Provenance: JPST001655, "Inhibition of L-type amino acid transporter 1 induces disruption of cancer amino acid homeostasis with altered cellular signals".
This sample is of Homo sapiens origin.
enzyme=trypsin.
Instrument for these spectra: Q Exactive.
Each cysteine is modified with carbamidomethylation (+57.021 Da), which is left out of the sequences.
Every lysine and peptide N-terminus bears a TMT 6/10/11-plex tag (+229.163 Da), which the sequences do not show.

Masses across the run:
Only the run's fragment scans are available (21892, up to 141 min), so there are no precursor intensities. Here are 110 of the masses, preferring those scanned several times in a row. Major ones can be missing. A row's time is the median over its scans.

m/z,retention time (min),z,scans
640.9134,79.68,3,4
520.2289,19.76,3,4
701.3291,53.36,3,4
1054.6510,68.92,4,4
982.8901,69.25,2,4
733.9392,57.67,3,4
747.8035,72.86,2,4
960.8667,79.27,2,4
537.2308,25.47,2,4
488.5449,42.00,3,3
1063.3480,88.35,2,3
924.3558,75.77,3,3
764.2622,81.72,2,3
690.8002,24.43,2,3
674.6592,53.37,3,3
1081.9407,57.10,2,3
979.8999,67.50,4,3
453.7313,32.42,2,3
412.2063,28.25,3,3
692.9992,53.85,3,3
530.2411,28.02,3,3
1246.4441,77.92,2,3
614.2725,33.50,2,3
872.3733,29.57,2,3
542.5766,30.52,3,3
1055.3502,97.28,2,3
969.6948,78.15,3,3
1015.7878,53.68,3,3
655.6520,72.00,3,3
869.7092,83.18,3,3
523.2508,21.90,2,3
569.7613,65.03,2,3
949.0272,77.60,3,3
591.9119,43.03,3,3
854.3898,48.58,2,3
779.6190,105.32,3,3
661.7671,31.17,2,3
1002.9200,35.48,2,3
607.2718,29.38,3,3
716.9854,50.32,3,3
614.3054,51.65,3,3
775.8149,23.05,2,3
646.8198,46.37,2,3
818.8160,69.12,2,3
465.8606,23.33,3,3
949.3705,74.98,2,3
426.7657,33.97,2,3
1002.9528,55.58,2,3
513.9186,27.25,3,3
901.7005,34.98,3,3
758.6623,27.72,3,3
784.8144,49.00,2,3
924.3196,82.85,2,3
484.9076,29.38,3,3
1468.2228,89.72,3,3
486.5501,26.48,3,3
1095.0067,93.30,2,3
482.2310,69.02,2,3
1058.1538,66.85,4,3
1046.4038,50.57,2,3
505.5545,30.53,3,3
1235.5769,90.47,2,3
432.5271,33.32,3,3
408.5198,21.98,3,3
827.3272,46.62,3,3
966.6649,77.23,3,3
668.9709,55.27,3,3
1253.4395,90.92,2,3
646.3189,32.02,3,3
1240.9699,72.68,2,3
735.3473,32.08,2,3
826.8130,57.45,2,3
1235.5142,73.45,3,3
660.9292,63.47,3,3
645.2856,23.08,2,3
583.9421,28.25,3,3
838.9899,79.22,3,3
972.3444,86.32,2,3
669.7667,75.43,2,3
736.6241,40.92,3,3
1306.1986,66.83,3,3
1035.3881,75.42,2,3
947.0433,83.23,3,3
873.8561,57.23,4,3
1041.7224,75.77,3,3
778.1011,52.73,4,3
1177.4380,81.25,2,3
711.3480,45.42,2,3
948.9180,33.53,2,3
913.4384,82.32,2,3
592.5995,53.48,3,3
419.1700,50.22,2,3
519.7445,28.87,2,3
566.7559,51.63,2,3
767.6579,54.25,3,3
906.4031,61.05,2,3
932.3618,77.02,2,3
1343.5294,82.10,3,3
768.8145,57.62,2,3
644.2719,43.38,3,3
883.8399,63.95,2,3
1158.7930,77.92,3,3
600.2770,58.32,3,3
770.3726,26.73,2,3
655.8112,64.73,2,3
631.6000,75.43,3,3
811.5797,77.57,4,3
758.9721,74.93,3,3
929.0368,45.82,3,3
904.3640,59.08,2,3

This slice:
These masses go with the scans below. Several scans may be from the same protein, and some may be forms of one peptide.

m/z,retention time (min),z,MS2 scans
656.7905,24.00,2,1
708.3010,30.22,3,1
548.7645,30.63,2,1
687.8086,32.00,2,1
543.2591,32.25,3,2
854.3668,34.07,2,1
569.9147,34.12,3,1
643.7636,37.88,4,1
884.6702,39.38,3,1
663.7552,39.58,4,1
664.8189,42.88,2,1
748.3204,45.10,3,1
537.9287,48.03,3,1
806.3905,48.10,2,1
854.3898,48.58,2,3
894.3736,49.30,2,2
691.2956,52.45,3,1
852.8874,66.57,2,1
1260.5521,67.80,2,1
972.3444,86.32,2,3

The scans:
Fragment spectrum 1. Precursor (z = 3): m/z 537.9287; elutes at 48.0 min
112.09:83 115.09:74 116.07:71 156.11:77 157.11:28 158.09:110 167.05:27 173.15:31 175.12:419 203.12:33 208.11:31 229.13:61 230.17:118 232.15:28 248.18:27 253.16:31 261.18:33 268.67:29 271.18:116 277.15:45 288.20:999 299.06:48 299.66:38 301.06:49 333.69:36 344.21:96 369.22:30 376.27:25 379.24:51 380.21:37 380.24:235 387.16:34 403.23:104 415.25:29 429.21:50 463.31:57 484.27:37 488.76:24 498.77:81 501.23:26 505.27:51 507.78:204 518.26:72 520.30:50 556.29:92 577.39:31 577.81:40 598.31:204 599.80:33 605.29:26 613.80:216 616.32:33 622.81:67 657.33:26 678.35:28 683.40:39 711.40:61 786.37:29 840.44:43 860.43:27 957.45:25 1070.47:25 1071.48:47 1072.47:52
Best match: NAS[Phospho]NLERN[Deamidated]DLR (probable, 90%)
Source protein: Leucine zipper protein 1 (LUZP1, Q86V48)
What each peak is:
112.09 R-NH3 immonium
157.11 y1-H2O
158.09 y1-NH3
175.12 y1
230.17 cleaved tag
271.18 y2-NH3
288.20 y2
344.21 b1
387.16 int. RN[Deamidated]D
403.23 y3
415.25 b2
484.27 b3-H3PO4
498.77 b7-H3PO4++
501.23 y4-NH3
505.27 prec-H3PO4+++
518.26 y4
556.29 b8-H3PO4++
598.31 b4-H3PO4
613.80 b9-H3PO4++
657.33 y5-NH3
711.40 b5-H3PO4
786.37 y6-NH3
840.44 b6-H3PO4

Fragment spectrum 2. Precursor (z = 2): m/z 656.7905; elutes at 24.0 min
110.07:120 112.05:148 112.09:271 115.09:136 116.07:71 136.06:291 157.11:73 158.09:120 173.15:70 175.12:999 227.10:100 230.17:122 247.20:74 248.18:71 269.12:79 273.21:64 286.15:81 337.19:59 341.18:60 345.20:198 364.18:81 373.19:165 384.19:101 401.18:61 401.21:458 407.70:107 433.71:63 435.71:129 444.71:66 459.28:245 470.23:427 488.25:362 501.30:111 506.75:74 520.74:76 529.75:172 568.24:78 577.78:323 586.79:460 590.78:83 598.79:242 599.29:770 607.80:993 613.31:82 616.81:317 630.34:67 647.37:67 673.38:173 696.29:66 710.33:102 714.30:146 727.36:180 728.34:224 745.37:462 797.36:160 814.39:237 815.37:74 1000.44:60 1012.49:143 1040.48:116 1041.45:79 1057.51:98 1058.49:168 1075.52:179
Best match: DREDS[Phospho]PER (secure, 99%)
Source protein: Clathrin interactor 1 (CLINT1, Q14677)
What each peak is:
112.09 R-NH3 immonium
157.11 y1-H2O
158.09 y1-NH3
175.12 y1
227.10 int. PE
230.17 cleaved tag
286.15 y2-H2O
345.20 b1
364.18 b4-H2O++
373.19 b4++
384.19 y3-NH3
401.18 int. RED
401.21 y3
407.70 b5-H3PO4++
435.71 y7-H3PO4++
470.23 y4-H3PO4
501.30 b2
520.74 b7-H3PO4++
607.80 prec-H3PO4++
613.31 b3-NH3
630.34 b3
714.30 y6-H3PO4
727.36 b4-H2O
728.34 b4-NH3
745.37 b4
814.39 b5-H3PO4
1040.48 b7-H3PO4

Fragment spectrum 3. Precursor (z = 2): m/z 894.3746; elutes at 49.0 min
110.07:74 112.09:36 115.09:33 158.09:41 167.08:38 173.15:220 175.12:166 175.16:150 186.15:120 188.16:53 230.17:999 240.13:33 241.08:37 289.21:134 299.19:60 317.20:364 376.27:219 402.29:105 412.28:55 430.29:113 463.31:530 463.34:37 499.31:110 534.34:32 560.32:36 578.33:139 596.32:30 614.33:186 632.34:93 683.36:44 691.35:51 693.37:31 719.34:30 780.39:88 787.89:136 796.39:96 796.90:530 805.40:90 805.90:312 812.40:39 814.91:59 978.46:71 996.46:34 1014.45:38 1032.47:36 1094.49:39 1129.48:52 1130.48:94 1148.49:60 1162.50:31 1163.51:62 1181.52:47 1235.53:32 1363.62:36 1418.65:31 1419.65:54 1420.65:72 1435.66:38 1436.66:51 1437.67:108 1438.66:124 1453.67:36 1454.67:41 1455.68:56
Best match: SLS[Phospho]DS[Phospho]ESDDSK (probable, 95%)
Source protein: Chromobox protein homolog 3 (CBX3, Q13185)
What each peak is:
230.17 cleaved tag
289.21 a1
317.20 b1
376.27 y1
402.29 a2
412.28 b2-H2O
430.29 b2
463.31 y2
499.31 b3-H3PO4
560.32 y3-H2O
578.33 y3
614.33 b4-H3PO4
693.37 y4
780.39 y5
978.46 y7-H3PO4

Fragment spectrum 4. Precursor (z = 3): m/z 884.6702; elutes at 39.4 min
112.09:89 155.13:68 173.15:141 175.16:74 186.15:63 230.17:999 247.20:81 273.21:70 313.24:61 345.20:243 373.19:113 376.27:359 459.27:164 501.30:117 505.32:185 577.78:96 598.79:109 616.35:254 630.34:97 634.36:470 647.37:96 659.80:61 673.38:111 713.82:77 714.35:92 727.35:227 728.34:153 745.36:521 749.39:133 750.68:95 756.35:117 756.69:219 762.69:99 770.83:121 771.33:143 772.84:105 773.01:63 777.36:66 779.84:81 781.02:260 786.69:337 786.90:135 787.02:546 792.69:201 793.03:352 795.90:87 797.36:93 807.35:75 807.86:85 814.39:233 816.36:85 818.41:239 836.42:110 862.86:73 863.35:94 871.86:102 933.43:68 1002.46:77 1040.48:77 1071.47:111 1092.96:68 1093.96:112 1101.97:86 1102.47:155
Against scan 2, the neutral mass is about 1339.42 Da heavier. Shared peaks include that scan's b1, b2, b3, b4 and b4++.
Best match: DREDS[Phospho]PERCS[Phospho]DS[Phospho]DEEK (probable, 95%)
Source protein: Clathrin interactor 1 (CLINT1, Q14677)
What each peak is:
112.09 R-NH3 immonium
230.17 cleaved tag
345.20 b1
373.19 b4++
376.27 y1
501.30 b2
505.32 y2
598.79 b8-H3PO4++
616.35 y3-H2O
630.34 b3
634.36 y3
727.35 b4-H2O
728.34 b4-NH3
745.36 b4
749.39 y4
814.39 b5-H3PO4
818.41 y5-H3PO4
933.43 y6-H3PO4
1040.48 b7-H3PO4

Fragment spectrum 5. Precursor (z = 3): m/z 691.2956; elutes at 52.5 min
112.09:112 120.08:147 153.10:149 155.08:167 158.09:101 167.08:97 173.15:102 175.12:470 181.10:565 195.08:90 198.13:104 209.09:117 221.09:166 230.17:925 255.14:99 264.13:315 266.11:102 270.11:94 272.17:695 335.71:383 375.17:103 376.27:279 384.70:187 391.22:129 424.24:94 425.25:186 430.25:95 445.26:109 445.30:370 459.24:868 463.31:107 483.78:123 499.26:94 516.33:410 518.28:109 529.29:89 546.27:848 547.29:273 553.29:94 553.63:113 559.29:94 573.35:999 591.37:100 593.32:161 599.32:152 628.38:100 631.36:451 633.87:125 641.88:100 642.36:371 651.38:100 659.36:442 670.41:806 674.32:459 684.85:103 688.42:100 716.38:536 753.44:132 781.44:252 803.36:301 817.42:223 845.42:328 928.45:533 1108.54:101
Best match: none found

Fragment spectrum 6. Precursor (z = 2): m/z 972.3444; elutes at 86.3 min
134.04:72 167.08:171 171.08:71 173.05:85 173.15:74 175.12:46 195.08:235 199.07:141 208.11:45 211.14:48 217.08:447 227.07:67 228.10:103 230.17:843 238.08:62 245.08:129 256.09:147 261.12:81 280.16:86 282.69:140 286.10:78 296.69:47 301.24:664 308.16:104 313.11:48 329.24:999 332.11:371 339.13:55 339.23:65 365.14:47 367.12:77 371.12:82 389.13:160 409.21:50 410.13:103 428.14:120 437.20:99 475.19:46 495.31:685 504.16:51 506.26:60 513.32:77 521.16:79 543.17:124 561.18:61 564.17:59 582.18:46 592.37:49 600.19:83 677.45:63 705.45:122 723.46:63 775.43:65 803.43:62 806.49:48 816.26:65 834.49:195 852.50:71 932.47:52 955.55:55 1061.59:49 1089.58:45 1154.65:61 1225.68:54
Best match: VPS[Phospho]PLEGS[Phospho]EGDGDT[Phospho]D (probable, 95%)
Source protein: Pseudouridylate synthase 1 homolog (PUS1, Q9Y606)
What each peak is:
134.04 y1
173.05 int. GD
211.14 int. PL
217.08 y2-H3PO4
230.17 cleaved tag
301.24 a1
329.24 b1
332.11 y3-H3PO4
389.13 y4-H3PO4
475.19 int. PS[Phospho]PL
495.31 b3-H3PO4
504.16 y5-H3PO4
561.18 y6-H3PO4
592.37 b4-H3PO4
705.45 b5-H3PO4
775.43 a5
803.43 b5
834.49 b6-H3PO4
932.47 b6

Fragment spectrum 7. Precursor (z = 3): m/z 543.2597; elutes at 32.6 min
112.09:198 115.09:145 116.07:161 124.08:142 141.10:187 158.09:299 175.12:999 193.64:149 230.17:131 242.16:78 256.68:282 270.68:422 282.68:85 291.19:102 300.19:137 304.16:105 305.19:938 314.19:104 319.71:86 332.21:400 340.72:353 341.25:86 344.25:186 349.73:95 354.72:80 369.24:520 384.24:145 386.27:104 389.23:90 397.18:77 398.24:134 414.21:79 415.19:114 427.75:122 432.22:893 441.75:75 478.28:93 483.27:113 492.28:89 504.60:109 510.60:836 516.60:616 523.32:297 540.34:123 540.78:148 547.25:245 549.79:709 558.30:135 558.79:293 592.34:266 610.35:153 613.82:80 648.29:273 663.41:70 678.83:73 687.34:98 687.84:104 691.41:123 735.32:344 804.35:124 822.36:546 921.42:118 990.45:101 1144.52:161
Best match: RPGS[Phospho]VSSTDQER (secure, 99%)
Source protein: Probable E3 ubiquitin-protein ligase IRF2BPL (IRF2BPL, Q9H1B7)
What each peak is:
112.09 R-NH3 immonium
158.09 y1-NH3
175.12 y1
193.64 b1++
230.17 cleaved tag
242.16 b2++
270.68 b3++
304.16 y2
305.19 b4-H3PO4++
354.72 b5-H3PO4++
386.27 b1
398.24 b6-H3PO4++
414.21 y3-H2O
415.19 y3-NH3
432.22 y3
441.75 b7-H3PO4++
492.28 b8-H3PO4++
510.60 prec-H3PO4+++
523.32 b3-NH3
540.34 b3
547.25 y4
549.79 b9-H3PO4++
613.82 b10-H3PO4++
648.29 y5
735.32 y6
804.35 y7-H2O
822.36 y7
921.42 y8
990.45 y9-H3PO4
1144.52 y11-H3PO4

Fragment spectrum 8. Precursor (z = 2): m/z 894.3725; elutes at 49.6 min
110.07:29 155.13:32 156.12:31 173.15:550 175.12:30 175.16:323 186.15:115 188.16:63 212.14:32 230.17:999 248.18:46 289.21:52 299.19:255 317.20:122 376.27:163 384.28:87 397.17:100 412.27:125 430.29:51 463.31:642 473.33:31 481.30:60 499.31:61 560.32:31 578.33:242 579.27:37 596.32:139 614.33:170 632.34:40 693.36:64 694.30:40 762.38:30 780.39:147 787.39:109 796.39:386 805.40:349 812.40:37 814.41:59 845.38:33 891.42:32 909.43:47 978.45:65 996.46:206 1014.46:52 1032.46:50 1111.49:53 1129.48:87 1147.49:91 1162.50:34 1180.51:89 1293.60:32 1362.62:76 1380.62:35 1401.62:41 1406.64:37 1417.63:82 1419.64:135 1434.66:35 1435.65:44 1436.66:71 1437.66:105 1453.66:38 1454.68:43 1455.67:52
The same precursor as scan 3. A modification may sit on another residue here, which would move the fragments between the two sites. Recurring here: that scan's y1, y2, y3, y4 and y5.
Best match: S[Phospho]LSDS[Phospho]ESDDSK (uncertain, 60%) / S[Phospho]LS[Phospho]DSESDDSK (outside chance, 35%)
Source protein: Chromobox protein homolog 3 (CBX3, Q13185)
What each peak is (first sequence):
230.17 cleaved tag
376.27 y1
397.17 b1
412.27 b2-H3PO4
463.31 y2
499.31 b3-H3PO4
560.32 y3-H2O
578.33 y3
579.27 b3-H2O
614.33 b4-H3PO4
693.36 y4
694.30 b4-H2O
762.38 y5-H2O
780.39 y5
845.38 prec-H3PO4++
891.42 y6-H2O
909.43 y6
978.45 y7-H3PO4
1180.51 y9-H3PO4
1293.60 y10-H3PO4

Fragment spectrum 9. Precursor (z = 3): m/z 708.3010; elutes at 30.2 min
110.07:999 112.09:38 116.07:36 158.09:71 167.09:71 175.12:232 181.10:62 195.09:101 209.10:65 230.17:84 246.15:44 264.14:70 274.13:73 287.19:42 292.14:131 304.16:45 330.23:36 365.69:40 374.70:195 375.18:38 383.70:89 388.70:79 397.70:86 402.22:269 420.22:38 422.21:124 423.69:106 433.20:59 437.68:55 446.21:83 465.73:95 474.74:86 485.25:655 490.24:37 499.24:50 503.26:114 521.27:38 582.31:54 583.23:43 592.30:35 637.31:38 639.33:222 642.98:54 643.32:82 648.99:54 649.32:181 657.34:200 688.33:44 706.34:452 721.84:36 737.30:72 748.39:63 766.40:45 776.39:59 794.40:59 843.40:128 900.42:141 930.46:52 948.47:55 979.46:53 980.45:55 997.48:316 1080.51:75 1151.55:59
Best match: GDT[Phospho]PGHAT[Phospho]PGHGGATSSAR (secure, 99%)
Source protein: Splicing factor 3B subunit 1 (SF3B1, O75533)
What each peak is:
110.07 H immonium
112.09 R-NH3 immonium
158.09 y1-NH3
167.09 int. GH-CO
175.12 y1
195.09 int. GH
209.10 int. HA
230.17 cleaved tag
246.15 y2
287.19 b1
292.14 int. PGH
388.70 b6-H3PO4++
402.22 b2
420.22 y4
422.21 y9++
437.68 b6++
485.25 b3-H3PO4
490.24 y11-H2O++
499.24 y11++
521.27 y5
582.31 b4-H3PO4
583.23 b3
592.30 y6
639.33 b5-H3PO4
649.32 y7
688.33 y8-H2O
706.34 y8
721.84 y16-H3PO4++
737.30 b5
776.39 b6-H3PO4
843.40 y9
900.42 y10
979.46 y11-H2O
980.45 y11-NH3
997.48 y11
1080.51 y12-H3PO4
1151.55 y13-H3PO4

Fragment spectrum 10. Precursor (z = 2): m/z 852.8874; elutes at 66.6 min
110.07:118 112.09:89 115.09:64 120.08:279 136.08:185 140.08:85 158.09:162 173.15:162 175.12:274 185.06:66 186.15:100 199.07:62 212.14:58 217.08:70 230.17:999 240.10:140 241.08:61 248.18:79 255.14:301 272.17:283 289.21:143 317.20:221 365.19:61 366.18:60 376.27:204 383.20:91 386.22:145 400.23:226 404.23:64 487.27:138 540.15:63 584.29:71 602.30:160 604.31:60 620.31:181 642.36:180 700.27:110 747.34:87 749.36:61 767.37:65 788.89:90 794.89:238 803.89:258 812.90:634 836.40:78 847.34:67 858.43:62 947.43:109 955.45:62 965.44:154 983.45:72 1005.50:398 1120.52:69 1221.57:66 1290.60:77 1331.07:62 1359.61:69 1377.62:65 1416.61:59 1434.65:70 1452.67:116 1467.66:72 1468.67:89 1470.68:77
Best match: SS[Phospho]TDFSELEQPR (favoured, 75%) / SST[Phospho]DFSELEQPR (outside chance, 25%)
Source protein: Leucine zipper protein 1 (LUZP1, Q86V48)
What each peak is (first sequence):
112.09 R-NH3 immonium
120.08 F immonium
158.09 y1-NH3
175.12 y1
199.07 int. TD-H2O
217.08 int. TD
230.17 cleaved tag
255.14 y2-NH3
272.17 y2
289.21 a1
317.20 b1
383.20 y3-NH3
386.22 b2-H3PO4
400.23 y3
487.27 b3-H3PO4
602.30 b4-H3PO4
642.36 y5
700.27 b4
749.36 b5-H3PO4
803.89 prec-H3PO4++
836.40 b6-H3PO4
847.34 b5
858.43 y7
965.44 b7-H3PO4
1005.50 y8
1120.52 y9
1221.57 y10
1290.60 y11-H3PO4

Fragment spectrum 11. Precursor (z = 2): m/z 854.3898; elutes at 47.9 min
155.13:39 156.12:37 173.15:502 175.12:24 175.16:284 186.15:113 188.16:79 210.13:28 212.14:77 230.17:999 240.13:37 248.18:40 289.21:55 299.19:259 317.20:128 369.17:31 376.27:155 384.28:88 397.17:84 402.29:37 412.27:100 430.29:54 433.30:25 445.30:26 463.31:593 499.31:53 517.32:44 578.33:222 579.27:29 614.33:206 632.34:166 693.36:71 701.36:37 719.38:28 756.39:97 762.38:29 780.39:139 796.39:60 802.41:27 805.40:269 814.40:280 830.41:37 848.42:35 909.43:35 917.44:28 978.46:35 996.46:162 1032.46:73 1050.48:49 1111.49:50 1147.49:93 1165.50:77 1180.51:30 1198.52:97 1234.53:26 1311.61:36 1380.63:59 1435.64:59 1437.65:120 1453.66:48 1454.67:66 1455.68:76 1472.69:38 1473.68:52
Relative to scan 3, the neutral mass is about 79.97 Da lighter. Shared peaks include that scan's y1, y2, y3, y4 and y5.
Best match: S[Phospho]LSDSESDDSK (probable, 95%)
Source protein: Chromobox protein homolog 3 (CBX3, Q13185)
What each peak is:
230.17 cleaved tag
369.17 a1
376.27 y1
397.17 b1
412.27 b2-H3PO4
445.30 y2-H2O
463.31 y2
499.31 b3-H3PO4
578.33 y3
579.27 b3-H2O
614.33 b4-H3PO4
693.36 y4
701.36 b5-H3PO4
762.38 y5-H2O
780.39 y5
805.40 prec-H3PO4++
830.41 b6-H3PO4
909.43 y6
917.44 b7-H3PO4
978.46 y7-H2O
996.46 y7
1032.46 b8-H3PO4
1111.49 y8
1147.49 b9-H3PO4
1180.51 y9-H2O
1198.52 y9
1234.53 b10-H3PO4
1311.61 y10

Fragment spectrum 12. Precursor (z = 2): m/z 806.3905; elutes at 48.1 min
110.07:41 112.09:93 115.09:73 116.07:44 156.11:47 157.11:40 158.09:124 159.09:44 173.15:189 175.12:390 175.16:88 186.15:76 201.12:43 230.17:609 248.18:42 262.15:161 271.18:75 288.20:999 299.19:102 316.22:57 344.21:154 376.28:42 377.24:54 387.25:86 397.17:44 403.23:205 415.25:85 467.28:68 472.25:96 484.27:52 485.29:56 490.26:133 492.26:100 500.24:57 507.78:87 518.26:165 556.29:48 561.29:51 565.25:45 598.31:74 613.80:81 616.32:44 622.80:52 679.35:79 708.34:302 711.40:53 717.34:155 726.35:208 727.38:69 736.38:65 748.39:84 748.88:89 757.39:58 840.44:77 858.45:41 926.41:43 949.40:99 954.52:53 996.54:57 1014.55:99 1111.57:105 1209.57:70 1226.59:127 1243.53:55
The same neutral mass as scan 1, at another charge and at about the same time. Recurring here: scan 1's b1, b2, y1, y2, y3 and y4.
Best match: NAS[Phospho]NLERN[Deamidated]DLR (probable, 90%)
Source protein: Leucine zipper protein 1 (LUZP1, Q86V48)
What each peak is:
112.09 R-NH3 immonium
157.11 y1-H2O
158.09 y1-NH3
175.12 y1
230.17 cleaved tag
271.18 y2-NH3
288.20 y2
316.22 a1
344.21 b1
387.25 a2
403.23 y3
415.25 b2
484.27 b3-H3PO4
500.24 y4-H2O
518.26 y4
556.29 b8-H3PO4++
598.31 b4-H3PO4
613.80 b9-H3PO4++
711.40 b5-H3PO4
757.39 prec-H3PO4++
840.44 b6-H3PO4
996.54 b7-H3PO4
1111.57 b8-H3PO4
1226.59 b9-H3PO4

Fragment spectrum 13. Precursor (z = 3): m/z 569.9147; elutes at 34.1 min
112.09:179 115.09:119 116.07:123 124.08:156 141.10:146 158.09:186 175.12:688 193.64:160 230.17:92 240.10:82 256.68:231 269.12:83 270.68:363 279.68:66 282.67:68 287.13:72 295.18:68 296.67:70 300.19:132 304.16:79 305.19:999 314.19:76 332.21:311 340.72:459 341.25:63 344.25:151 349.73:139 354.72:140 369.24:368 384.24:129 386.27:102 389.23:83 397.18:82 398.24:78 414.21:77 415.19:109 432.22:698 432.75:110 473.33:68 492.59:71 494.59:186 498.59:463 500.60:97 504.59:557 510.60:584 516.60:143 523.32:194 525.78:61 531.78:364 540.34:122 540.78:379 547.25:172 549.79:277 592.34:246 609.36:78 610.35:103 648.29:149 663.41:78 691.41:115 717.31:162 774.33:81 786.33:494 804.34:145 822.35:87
Relative to scan 7, the neutral mass is about 79.97 Da heavier. Shared peaks include scan 7's b1++, b3, b3++, y1, y2, y3, y4 and y5.
Best match: RPGS[Phospho]VSS[Phospho]TDQER (probable, 95%)
Source protein: Probable E3 ubiquitin-protein ligase IRF2BPL (IRF2BPL, Q9H1B7)
What each peak is:
112.09 R-NH3 immonium
158.09 y1-NH3
175.12 y1
193.64 b1++
230.17 cleaved tag
270.68 b3++
287.13 y2-NH3
304.16 y2
305.19 b4-H3PO4++
354.72 b5-H3PO4++
386.27 b1
398.24 b6-H3PO4++
414.21 y3-H2O
415.19 y3-NH3
432.22 y3
523.32 b3-NH3
540.34 b3
547.25 y4
609.36 b4-H3PO4
648.29 y5
717.31 y6-H3PO4
804.34 y7-H3PO4

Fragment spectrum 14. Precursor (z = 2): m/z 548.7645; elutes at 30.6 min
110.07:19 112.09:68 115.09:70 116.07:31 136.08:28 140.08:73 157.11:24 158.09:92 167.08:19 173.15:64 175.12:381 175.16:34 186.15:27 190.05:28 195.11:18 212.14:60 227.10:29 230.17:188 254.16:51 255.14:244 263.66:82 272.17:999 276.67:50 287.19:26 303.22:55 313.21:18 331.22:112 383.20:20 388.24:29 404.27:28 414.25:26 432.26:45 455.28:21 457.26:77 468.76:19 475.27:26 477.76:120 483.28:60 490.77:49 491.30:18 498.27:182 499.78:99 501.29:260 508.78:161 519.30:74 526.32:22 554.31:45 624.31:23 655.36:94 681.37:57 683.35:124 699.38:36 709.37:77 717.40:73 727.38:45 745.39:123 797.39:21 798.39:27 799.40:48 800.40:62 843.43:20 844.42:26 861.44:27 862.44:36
Best match: TTS[Phospho]PEPR (secure, 98%)
Source protein: Chromosome alignment-maintaining phosphoprotein 1 (CHAMP1, Q96JM3)
What each peak is:
112.09 R-NH3 immonium
157.11 y1-H2O
158.09 y1-NH3
175.12 y1
227.10 int. PE
230.17 cleaved tag
254.16 y2-H2O
255.14 y2-NH3
272.17 y2
303.22 a1
331.22 b1
383.20 y3-H2O
404.27 a2
414.25 b2-H2O
432.26 b2
498.27 y4
499.78 prec-H3PO4++
501.29 b3-H3PO4
727.38 b5-H3PO4

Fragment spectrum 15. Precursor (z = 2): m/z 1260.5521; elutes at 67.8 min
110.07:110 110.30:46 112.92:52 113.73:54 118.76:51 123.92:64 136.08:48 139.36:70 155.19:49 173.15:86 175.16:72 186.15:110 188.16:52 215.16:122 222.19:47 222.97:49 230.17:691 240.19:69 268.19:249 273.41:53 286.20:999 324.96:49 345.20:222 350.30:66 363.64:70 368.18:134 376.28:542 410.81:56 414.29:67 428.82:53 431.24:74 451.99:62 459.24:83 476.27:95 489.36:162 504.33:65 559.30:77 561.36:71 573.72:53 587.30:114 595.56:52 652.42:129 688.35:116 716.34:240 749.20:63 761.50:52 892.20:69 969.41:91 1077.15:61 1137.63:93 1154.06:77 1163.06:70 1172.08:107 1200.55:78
Best match: DNQESS[Phospho]DAELSS[Phospho]SEYIK (outside chance, 15%) / DNQESS[Phospho]DAELS[Phospho]SSEYIK (outside chance, 15%) / DNQESS[Phospho]DAELSSS[Phospho]EYIK (outside chance, 15%) / DNQES[Phospho]SDAELSS[Phospho]SEYIK (outside chance, 15%) / another sequence or form (uncertain, 40%)
Source protein: Chromosome alignment-maintaining phosphoprotein 1 (CHAMP1, Q96JM3), if the peptide is right
What each peak is (first sequence):
136.08 Y immonium
230.17 cleaved tag
345.20 b1
376.28 y1
431.24 a2
459.24 b2
489.36 y2
559.30 a3
587.30 b3
652.42 y3
688.35 a4
716.34 b4
1137.63 y8-H3PO4

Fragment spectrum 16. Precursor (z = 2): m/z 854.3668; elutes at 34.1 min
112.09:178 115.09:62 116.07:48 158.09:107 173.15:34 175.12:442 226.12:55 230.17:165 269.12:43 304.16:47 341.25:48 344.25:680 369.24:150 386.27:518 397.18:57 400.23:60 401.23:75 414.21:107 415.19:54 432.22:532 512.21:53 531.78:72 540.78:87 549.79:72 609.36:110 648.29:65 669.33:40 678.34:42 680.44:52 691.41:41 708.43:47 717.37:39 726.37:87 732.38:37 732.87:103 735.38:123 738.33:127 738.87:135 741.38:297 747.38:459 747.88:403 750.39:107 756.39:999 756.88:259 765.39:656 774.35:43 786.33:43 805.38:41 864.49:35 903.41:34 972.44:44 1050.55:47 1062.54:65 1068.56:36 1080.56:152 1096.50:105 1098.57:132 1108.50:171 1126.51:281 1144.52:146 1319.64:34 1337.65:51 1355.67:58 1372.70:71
The same neutral mass as scan 13, in a different charge state and at about the same time. The peaks in common include scan 13's b1, y1, y2, y3 and y5.
Best match: RPGS[Phospho]VSS[Phospho]TDQER (favoured, 70%) / RPGS[Phospho]VS[Phospho]STDQER (outside chance, 15%) / RPGS[Phospho]VSST[Phospho]DQER (outside chance, 10%)
Source protein: Probable E3 ubiquitin-protein ligase IRF2BPL (IRF2BPL, Q9H1B7)
What each peak is (first sequence):
112.09 R-NH3 immonium
158.09 y1-NH3
175.12 y1
230.17 cleaved tag
304.16 y2
386.27 b1
414.21 y3-H2O
415.19 y3-NH3
432.22 y3
609.36 b4-H3PO4
648.29 y5
708.43 b5-H3PO4
805.38 prec-H3PO4++
903.41 y8-H3PO4

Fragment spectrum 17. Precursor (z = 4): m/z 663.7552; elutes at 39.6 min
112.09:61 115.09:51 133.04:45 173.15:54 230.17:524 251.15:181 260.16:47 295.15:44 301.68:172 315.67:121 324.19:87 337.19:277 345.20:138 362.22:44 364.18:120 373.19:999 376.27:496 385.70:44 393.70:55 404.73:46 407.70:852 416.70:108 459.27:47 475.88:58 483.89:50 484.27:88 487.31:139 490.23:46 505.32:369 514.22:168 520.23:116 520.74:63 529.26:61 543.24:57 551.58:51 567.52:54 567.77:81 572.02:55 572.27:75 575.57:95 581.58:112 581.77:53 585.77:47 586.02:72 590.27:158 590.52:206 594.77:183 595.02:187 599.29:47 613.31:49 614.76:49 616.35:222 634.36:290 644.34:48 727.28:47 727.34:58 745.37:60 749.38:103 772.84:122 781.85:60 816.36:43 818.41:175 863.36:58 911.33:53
Same neutral mass as scan 4, in a different charge state and at about the same time. Shared peaks include that scan's b1, b4, b4++, y1, y2, y3 and y4.
Best match: DREDS[Phospho]PERCS[Phospho]DS[Phospho]DEEK (probable, 95%)
Source protein: Clathrin interactor 1 (CLINT1, Q14677)
What each peak is:
112.09 R-NH3 immonium
133.04 C(cam) immonium
230.17 cleaved tag
251.15 b2++
315.67 b3++
345.20 b1
364.18 b4-H2O++
373.19 b4++
376.27 y1
407.70 b5-H3PO4++
484.27 b2-NH3
487.31 y2-H2O
505.32 y2
520.74 b7-H3PO4++
543.24 int. PERC
613.31 b3-NH3
616.35 y3-H2O
634.36 y3
745.37 b4
749.38 y4
818.41 y5-H3PO4

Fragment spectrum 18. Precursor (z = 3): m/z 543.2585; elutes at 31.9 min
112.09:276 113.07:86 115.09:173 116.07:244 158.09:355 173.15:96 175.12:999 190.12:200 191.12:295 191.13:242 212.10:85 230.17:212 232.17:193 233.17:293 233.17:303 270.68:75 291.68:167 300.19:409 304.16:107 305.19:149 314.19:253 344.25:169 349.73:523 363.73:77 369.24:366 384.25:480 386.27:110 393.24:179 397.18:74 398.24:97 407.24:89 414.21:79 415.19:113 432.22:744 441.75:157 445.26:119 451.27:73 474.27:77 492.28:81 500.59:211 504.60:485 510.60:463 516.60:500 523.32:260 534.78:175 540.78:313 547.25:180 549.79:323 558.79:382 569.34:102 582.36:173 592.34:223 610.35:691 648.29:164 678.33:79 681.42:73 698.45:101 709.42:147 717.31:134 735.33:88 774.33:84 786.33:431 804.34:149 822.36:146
The same precursor as scan 7. A modification may sit on another residue here, which would move the fragments between the two sites. Shared peaks include scan 7's b1, b3++, y1, y2, y3, y4, y5 and y6.
Best match: RPGSVS[Phospho]STDQER (uncertain, 60%) / RPGSVSS[Phospho]TDQER (outside chance, 25%) / RPGS[Phospho]VSSTDQER (outside chance, 10%)
Source protein: Probable E3 ubiquitin-protein ligase IRF2BPL (IRF2BPL, Q9H1B7)
What each peak is (first sequence):
112.09 R-NH3 immonium
158.09 y1-NH3
175.12 y1
230.17 cleaved tag
270.68 b3++
304.16 y2
305.19 b4-H2O++
314.19 b4++
363.73 b5++
386.27 b1
398.24 b6-H3PO4++
414.21 y3-H2O
415.19 y3-NH3
432.22 y3
441.75 b7-H3PO4++
492.28 b8-H3PO4++
510.60 prec-H3PO4+++
523.32 b3-NH3
547.25 y4
549.79 b9-H3PO4++
610.35 b4-NH3
648.29 y5
678.33 b11-H3PO4++
709.42 b5-NH3
717.31 y6-H2O
735.33 y6
804.34 y7-H3PO4

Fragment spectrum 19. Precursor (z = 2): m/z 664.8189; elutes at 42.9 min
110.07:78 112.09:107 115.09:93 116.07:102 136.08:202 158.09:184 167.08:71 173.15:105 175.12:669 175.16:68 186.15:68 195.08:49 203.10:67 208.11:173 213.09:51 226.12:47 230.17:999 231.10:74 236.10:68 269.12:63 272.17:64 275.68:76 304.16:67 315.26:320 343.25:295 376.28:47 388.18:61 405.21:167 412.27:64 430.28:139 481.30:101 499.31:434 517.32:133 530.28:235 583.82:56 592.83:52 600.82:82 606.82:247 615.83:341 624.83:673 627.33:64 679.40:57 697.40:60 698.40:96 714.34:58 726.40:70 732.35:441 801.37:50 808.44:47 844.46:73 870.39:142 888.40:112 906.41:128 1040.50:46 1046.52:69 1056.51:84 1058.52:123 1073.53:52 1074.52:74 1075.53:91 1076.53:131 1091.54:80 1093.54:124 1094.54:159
Best match: ISS[Phospho]PTETER (secure, 98%)
Source protein: Protein S100-A11 (S100A11, P31949)
What each peak is:
112.09 R-NH3 immonium
158.09 y1-NH3
175.12 y1
230.17 cleaved tag
304.16 y2
315.26 a1
343.25 b1
388.18 y3-NH3
405.21 y3
412.27 b2-H2O
430.28 b2
499.31 b3-H3PO4
615.83 prec-H3PO4++
697.40 b5-H3PO4
714.34 y6-H2O
732.35 y6
801.37 y7-H3PO4
888.40 y8-H3PO4
906.41 b6-H2O

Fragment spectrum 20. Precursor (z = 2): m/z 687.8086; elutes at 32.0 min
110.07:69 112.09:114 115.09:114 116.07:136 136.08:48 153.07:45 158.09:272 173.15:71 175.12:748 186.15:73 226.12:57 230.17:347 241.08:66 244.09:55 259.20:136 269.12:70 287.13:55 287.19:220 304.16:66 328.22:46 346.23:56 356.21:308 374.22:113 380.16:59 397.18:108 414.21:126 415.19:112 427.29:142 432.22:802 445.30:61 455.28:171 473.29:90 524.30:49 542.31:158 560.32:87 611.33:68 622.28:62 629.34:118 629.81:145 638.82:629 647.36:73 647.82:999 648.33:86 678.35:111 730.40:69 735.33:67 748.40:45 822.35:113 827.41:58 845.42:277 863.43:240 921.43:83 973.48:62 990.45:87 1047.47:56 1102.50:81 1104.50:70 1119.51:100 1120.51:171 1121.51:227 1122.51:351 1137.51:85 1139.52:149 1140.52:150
Relative to scan 7, this peptide measures about 253.15 Da lighter. Recurring here: scan 7's y1, y2, y3, y6, y7 and y8. Moved by the same mass: scan 7's b3 to 287.19 (b1 here).
Best match: GS[Phospho]VSSTDQER (probable, 90%) / GSVS[Phospho]STDQER (outside chance, 5%)
Source protein: Probable E3 ubiquitin-protein ligase IRF2BPL (IRF2BPL, Q9H1B7)
What each peak is (first sequence):
112.09 R-NH3 immonium
158.09 y1-NH3
175.12 y1
230.17 cleaved tag
244.09 int. DQ
259.20 a1
287.13 y2-NH3
287.19 b1
304.16 y2
356.21 b2-H3PO4
414.21 y3-H2O
415.19 y3-NH3
432.22 y3
455.28 b3-H3PO4
542.31 b4-H3PO4
622.28 b4-H2O
629.34 b5-H3PO4
638.82 prec-H3PO4++
730.40 b6-H3PO4
735.33 y6
822.35 y7
845.42 b7-H3PO4
921.43 y8
973.48 b8-H3PO4
990.45 y9-H3PO4

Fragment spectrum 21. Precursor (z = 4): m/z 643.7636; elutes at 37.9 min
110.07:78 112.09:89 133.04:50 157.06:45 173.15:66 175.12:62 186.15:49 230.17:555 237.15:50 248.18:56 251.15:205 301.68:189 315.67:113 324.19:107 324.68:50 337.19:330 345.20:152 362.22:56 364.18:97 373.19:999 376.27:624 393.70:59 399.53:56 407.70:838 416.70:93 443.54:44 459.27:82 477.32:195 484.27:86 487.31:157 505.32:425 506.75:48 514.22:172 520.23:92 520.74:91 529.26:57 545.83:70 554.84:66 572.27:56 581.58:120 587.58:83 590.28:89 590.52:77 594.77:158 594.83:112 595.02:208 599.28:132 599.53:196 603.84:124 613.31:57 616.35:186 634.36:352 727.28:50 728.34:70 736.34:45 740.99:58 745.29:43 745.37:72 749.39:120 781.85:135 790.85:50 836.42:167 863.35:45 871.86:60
Against scan 4, the neutral mass is about 79.96 Da lighter. The peaks in common include that scan's b1, b4, b4++, y1, y2, y3 and y4.
Best match: DREDS[Phospho]PERCS[Phospho]DSDEEK (probable, 85%) / DREDS[Phospho]PERCSDS[Phospho]DEEK (outside chance, 15%)
Source protein: Clathrin interactor 1 (CLINT1, Q14677)
What each peak is (first sequence):
112.09 R-NH3 immonium
133.04 C(cam) immonium
230.17 cleaved tag
251.15 b2++
315.67 b3++
345.20 b1
364.18 b4-H2O++
373.19 b4++
376.27 y1
407.70 b5-H3PO4++
484.27 b2-NH3
487.31 y2-H2O
505.32 y2
520.74 b7-H3PO4++
613.31 b3-NH3
616.35 y3-H2O
634.36 y3
728.34 b4-NH3
745.37 b4
749.39 y4
781.85 y11-H3PO4++
836.42 y5

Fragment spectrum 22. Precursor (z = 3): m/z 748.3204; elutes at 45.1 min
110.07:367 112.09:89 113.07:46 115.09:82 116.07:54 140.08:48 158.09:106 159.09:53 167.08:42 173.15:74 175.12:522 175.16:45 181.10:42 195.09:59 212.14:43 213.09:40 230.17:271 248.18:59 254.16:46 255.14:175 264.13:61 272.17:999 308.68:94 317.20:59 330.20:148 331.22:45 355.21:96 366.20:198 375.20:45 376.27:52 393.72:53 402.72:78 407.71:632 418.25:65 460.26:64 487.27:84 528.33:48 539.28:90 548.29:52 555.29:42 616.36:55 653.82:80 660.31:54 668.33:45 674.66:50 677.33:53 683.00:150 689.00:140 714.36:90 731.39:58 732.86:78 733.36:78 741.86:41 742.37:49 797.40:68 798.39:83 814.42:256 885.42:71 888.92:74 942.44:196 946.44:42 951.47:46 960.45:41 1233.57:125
Best match: TERDT[Phospho]PGHGSGWAET[Phospho]PR (secure, 99%)
Source protein: Splicing factor 3B subunit 1 (SF3B1, O75533)
What each peak is:
110.07 H immonium
112.09 R-NH3 immonium
158.09 y1-NH3
159.09 W immonium
175.12 y1
195.09 int. GH
230.17 cleaved tag
254.16 y2-H2O
255.14 y2-NH3
272.17 y2
308.68 b3++
331.22 b1
355.21 y3-H3PO4
366.20 b4++
407.71 b5-H3PO4++
460.26 b2
555.29 y5-H3PO4
616.36 b3
653.82 b11-H3PO4++
714.36 b4-NH3
731.39 b4
798.39 y7-H3PO4
814.42 b5-H3PO4
885.42 y8-H3PO4
942.44 y9-H3PO4
1233.57 y12-H3PO4

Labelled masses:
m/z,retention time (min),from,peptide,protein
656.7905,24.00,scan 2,DREDS[Phospho]PER,CLINT1
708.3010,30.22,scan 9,GDT[Phospho]PGHAT[Phospho]PGHGGATSSAR,SF3B1
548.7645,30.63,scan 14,TTS[Phospho]PEPR,CHAMP1
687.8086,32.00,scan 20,GS[Phospho]VSSTDQER (site uncertain),IRF2BPL
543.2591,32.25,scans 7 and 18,RPGS[Phospho]VSSTDQER,IRF2BPL
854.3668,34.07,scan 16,RPGS[Phospho]VSS[Phospho]TDQER (site uncertain),IRF2BPL
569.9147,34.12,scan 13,RPGS[Phospho]VSS[Phospho]TDQER,IRF2BPL
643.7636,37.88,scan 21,DREDS[Phospho]PERCS[Phospho]DSDEEK (site uncertain),CLINT1
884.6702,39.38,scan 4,DREDS[Phospho]PERCS[Phospho]DS[Phospho]DEEK,CLINT1
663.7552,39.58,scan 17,DREDS[Phospho]PERCS[Phospho]DS[Phospho]DEEK,CLINT1
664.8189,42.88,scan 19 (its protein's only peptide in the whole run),ISS[Phospho]PTETER,S100A11 (rests on one peptide)
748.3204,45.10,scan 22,TERDT[Phospho]PGHGSGWAET[Phospho]PR,SF3B1
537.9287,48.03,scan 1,NAS[Phospho]NLERN[Deamidated]DLR,LUZP1
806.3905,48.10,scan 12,NAS[Phospho]NLERN[Deamidated]DLR,LUZP1
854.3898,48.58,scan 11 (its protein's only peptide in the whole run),S[Phospho]LSDSESDDSK,CBX3 (rests on one peptide)
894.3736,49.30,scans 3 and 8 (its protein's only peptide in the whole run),SLS[Phospho]DS[Phospho]ESDDSK,CBX3 (rests on one peptide)
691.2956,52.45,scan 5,unknown,-
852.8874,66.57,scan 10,SS[Phospho]TDFSELEQPR (site uncertain),LUZP1
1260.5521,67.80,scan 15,DNQESS[Phospho]DAELSS[Phospho]SEYIK (only a guess),"CHAMP1, if the peptide is right"
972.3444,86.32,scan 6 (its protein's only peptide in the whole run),VPS[Phospho]PLEGS[Phospho]EGDGDT[Phospho]D,PUS1 (rests on one peptide)

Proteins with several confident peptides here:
- Scans 1, 10 and 12: 2 peptides of Leucine zipper protein 1 (LUZP1, Q86V48). These scans cover residues 231-241 and 956-967 of its 1076 residues.
- Scans 2, 4, 17 and 21: 2 peptides of Clathrin interactor 1 (CLINT1, Q14677). These scans cover residues 223-238 of its 625 residues.
- Scans 7, 13, 16, 18 and 20: 2 peptides of Probable E3 ubiquitin-protein ligase IRF2BPL (IRF2BPL, Q9H1B7). These scans cover residues 331-342 of its 796 residues.
- Scans 9 and 22: 2 peptides of Splicing factor 3B subunit 1 (SF3B1, O75533). These scans cover residues 271-289 and 299-315 of its 1304 residues.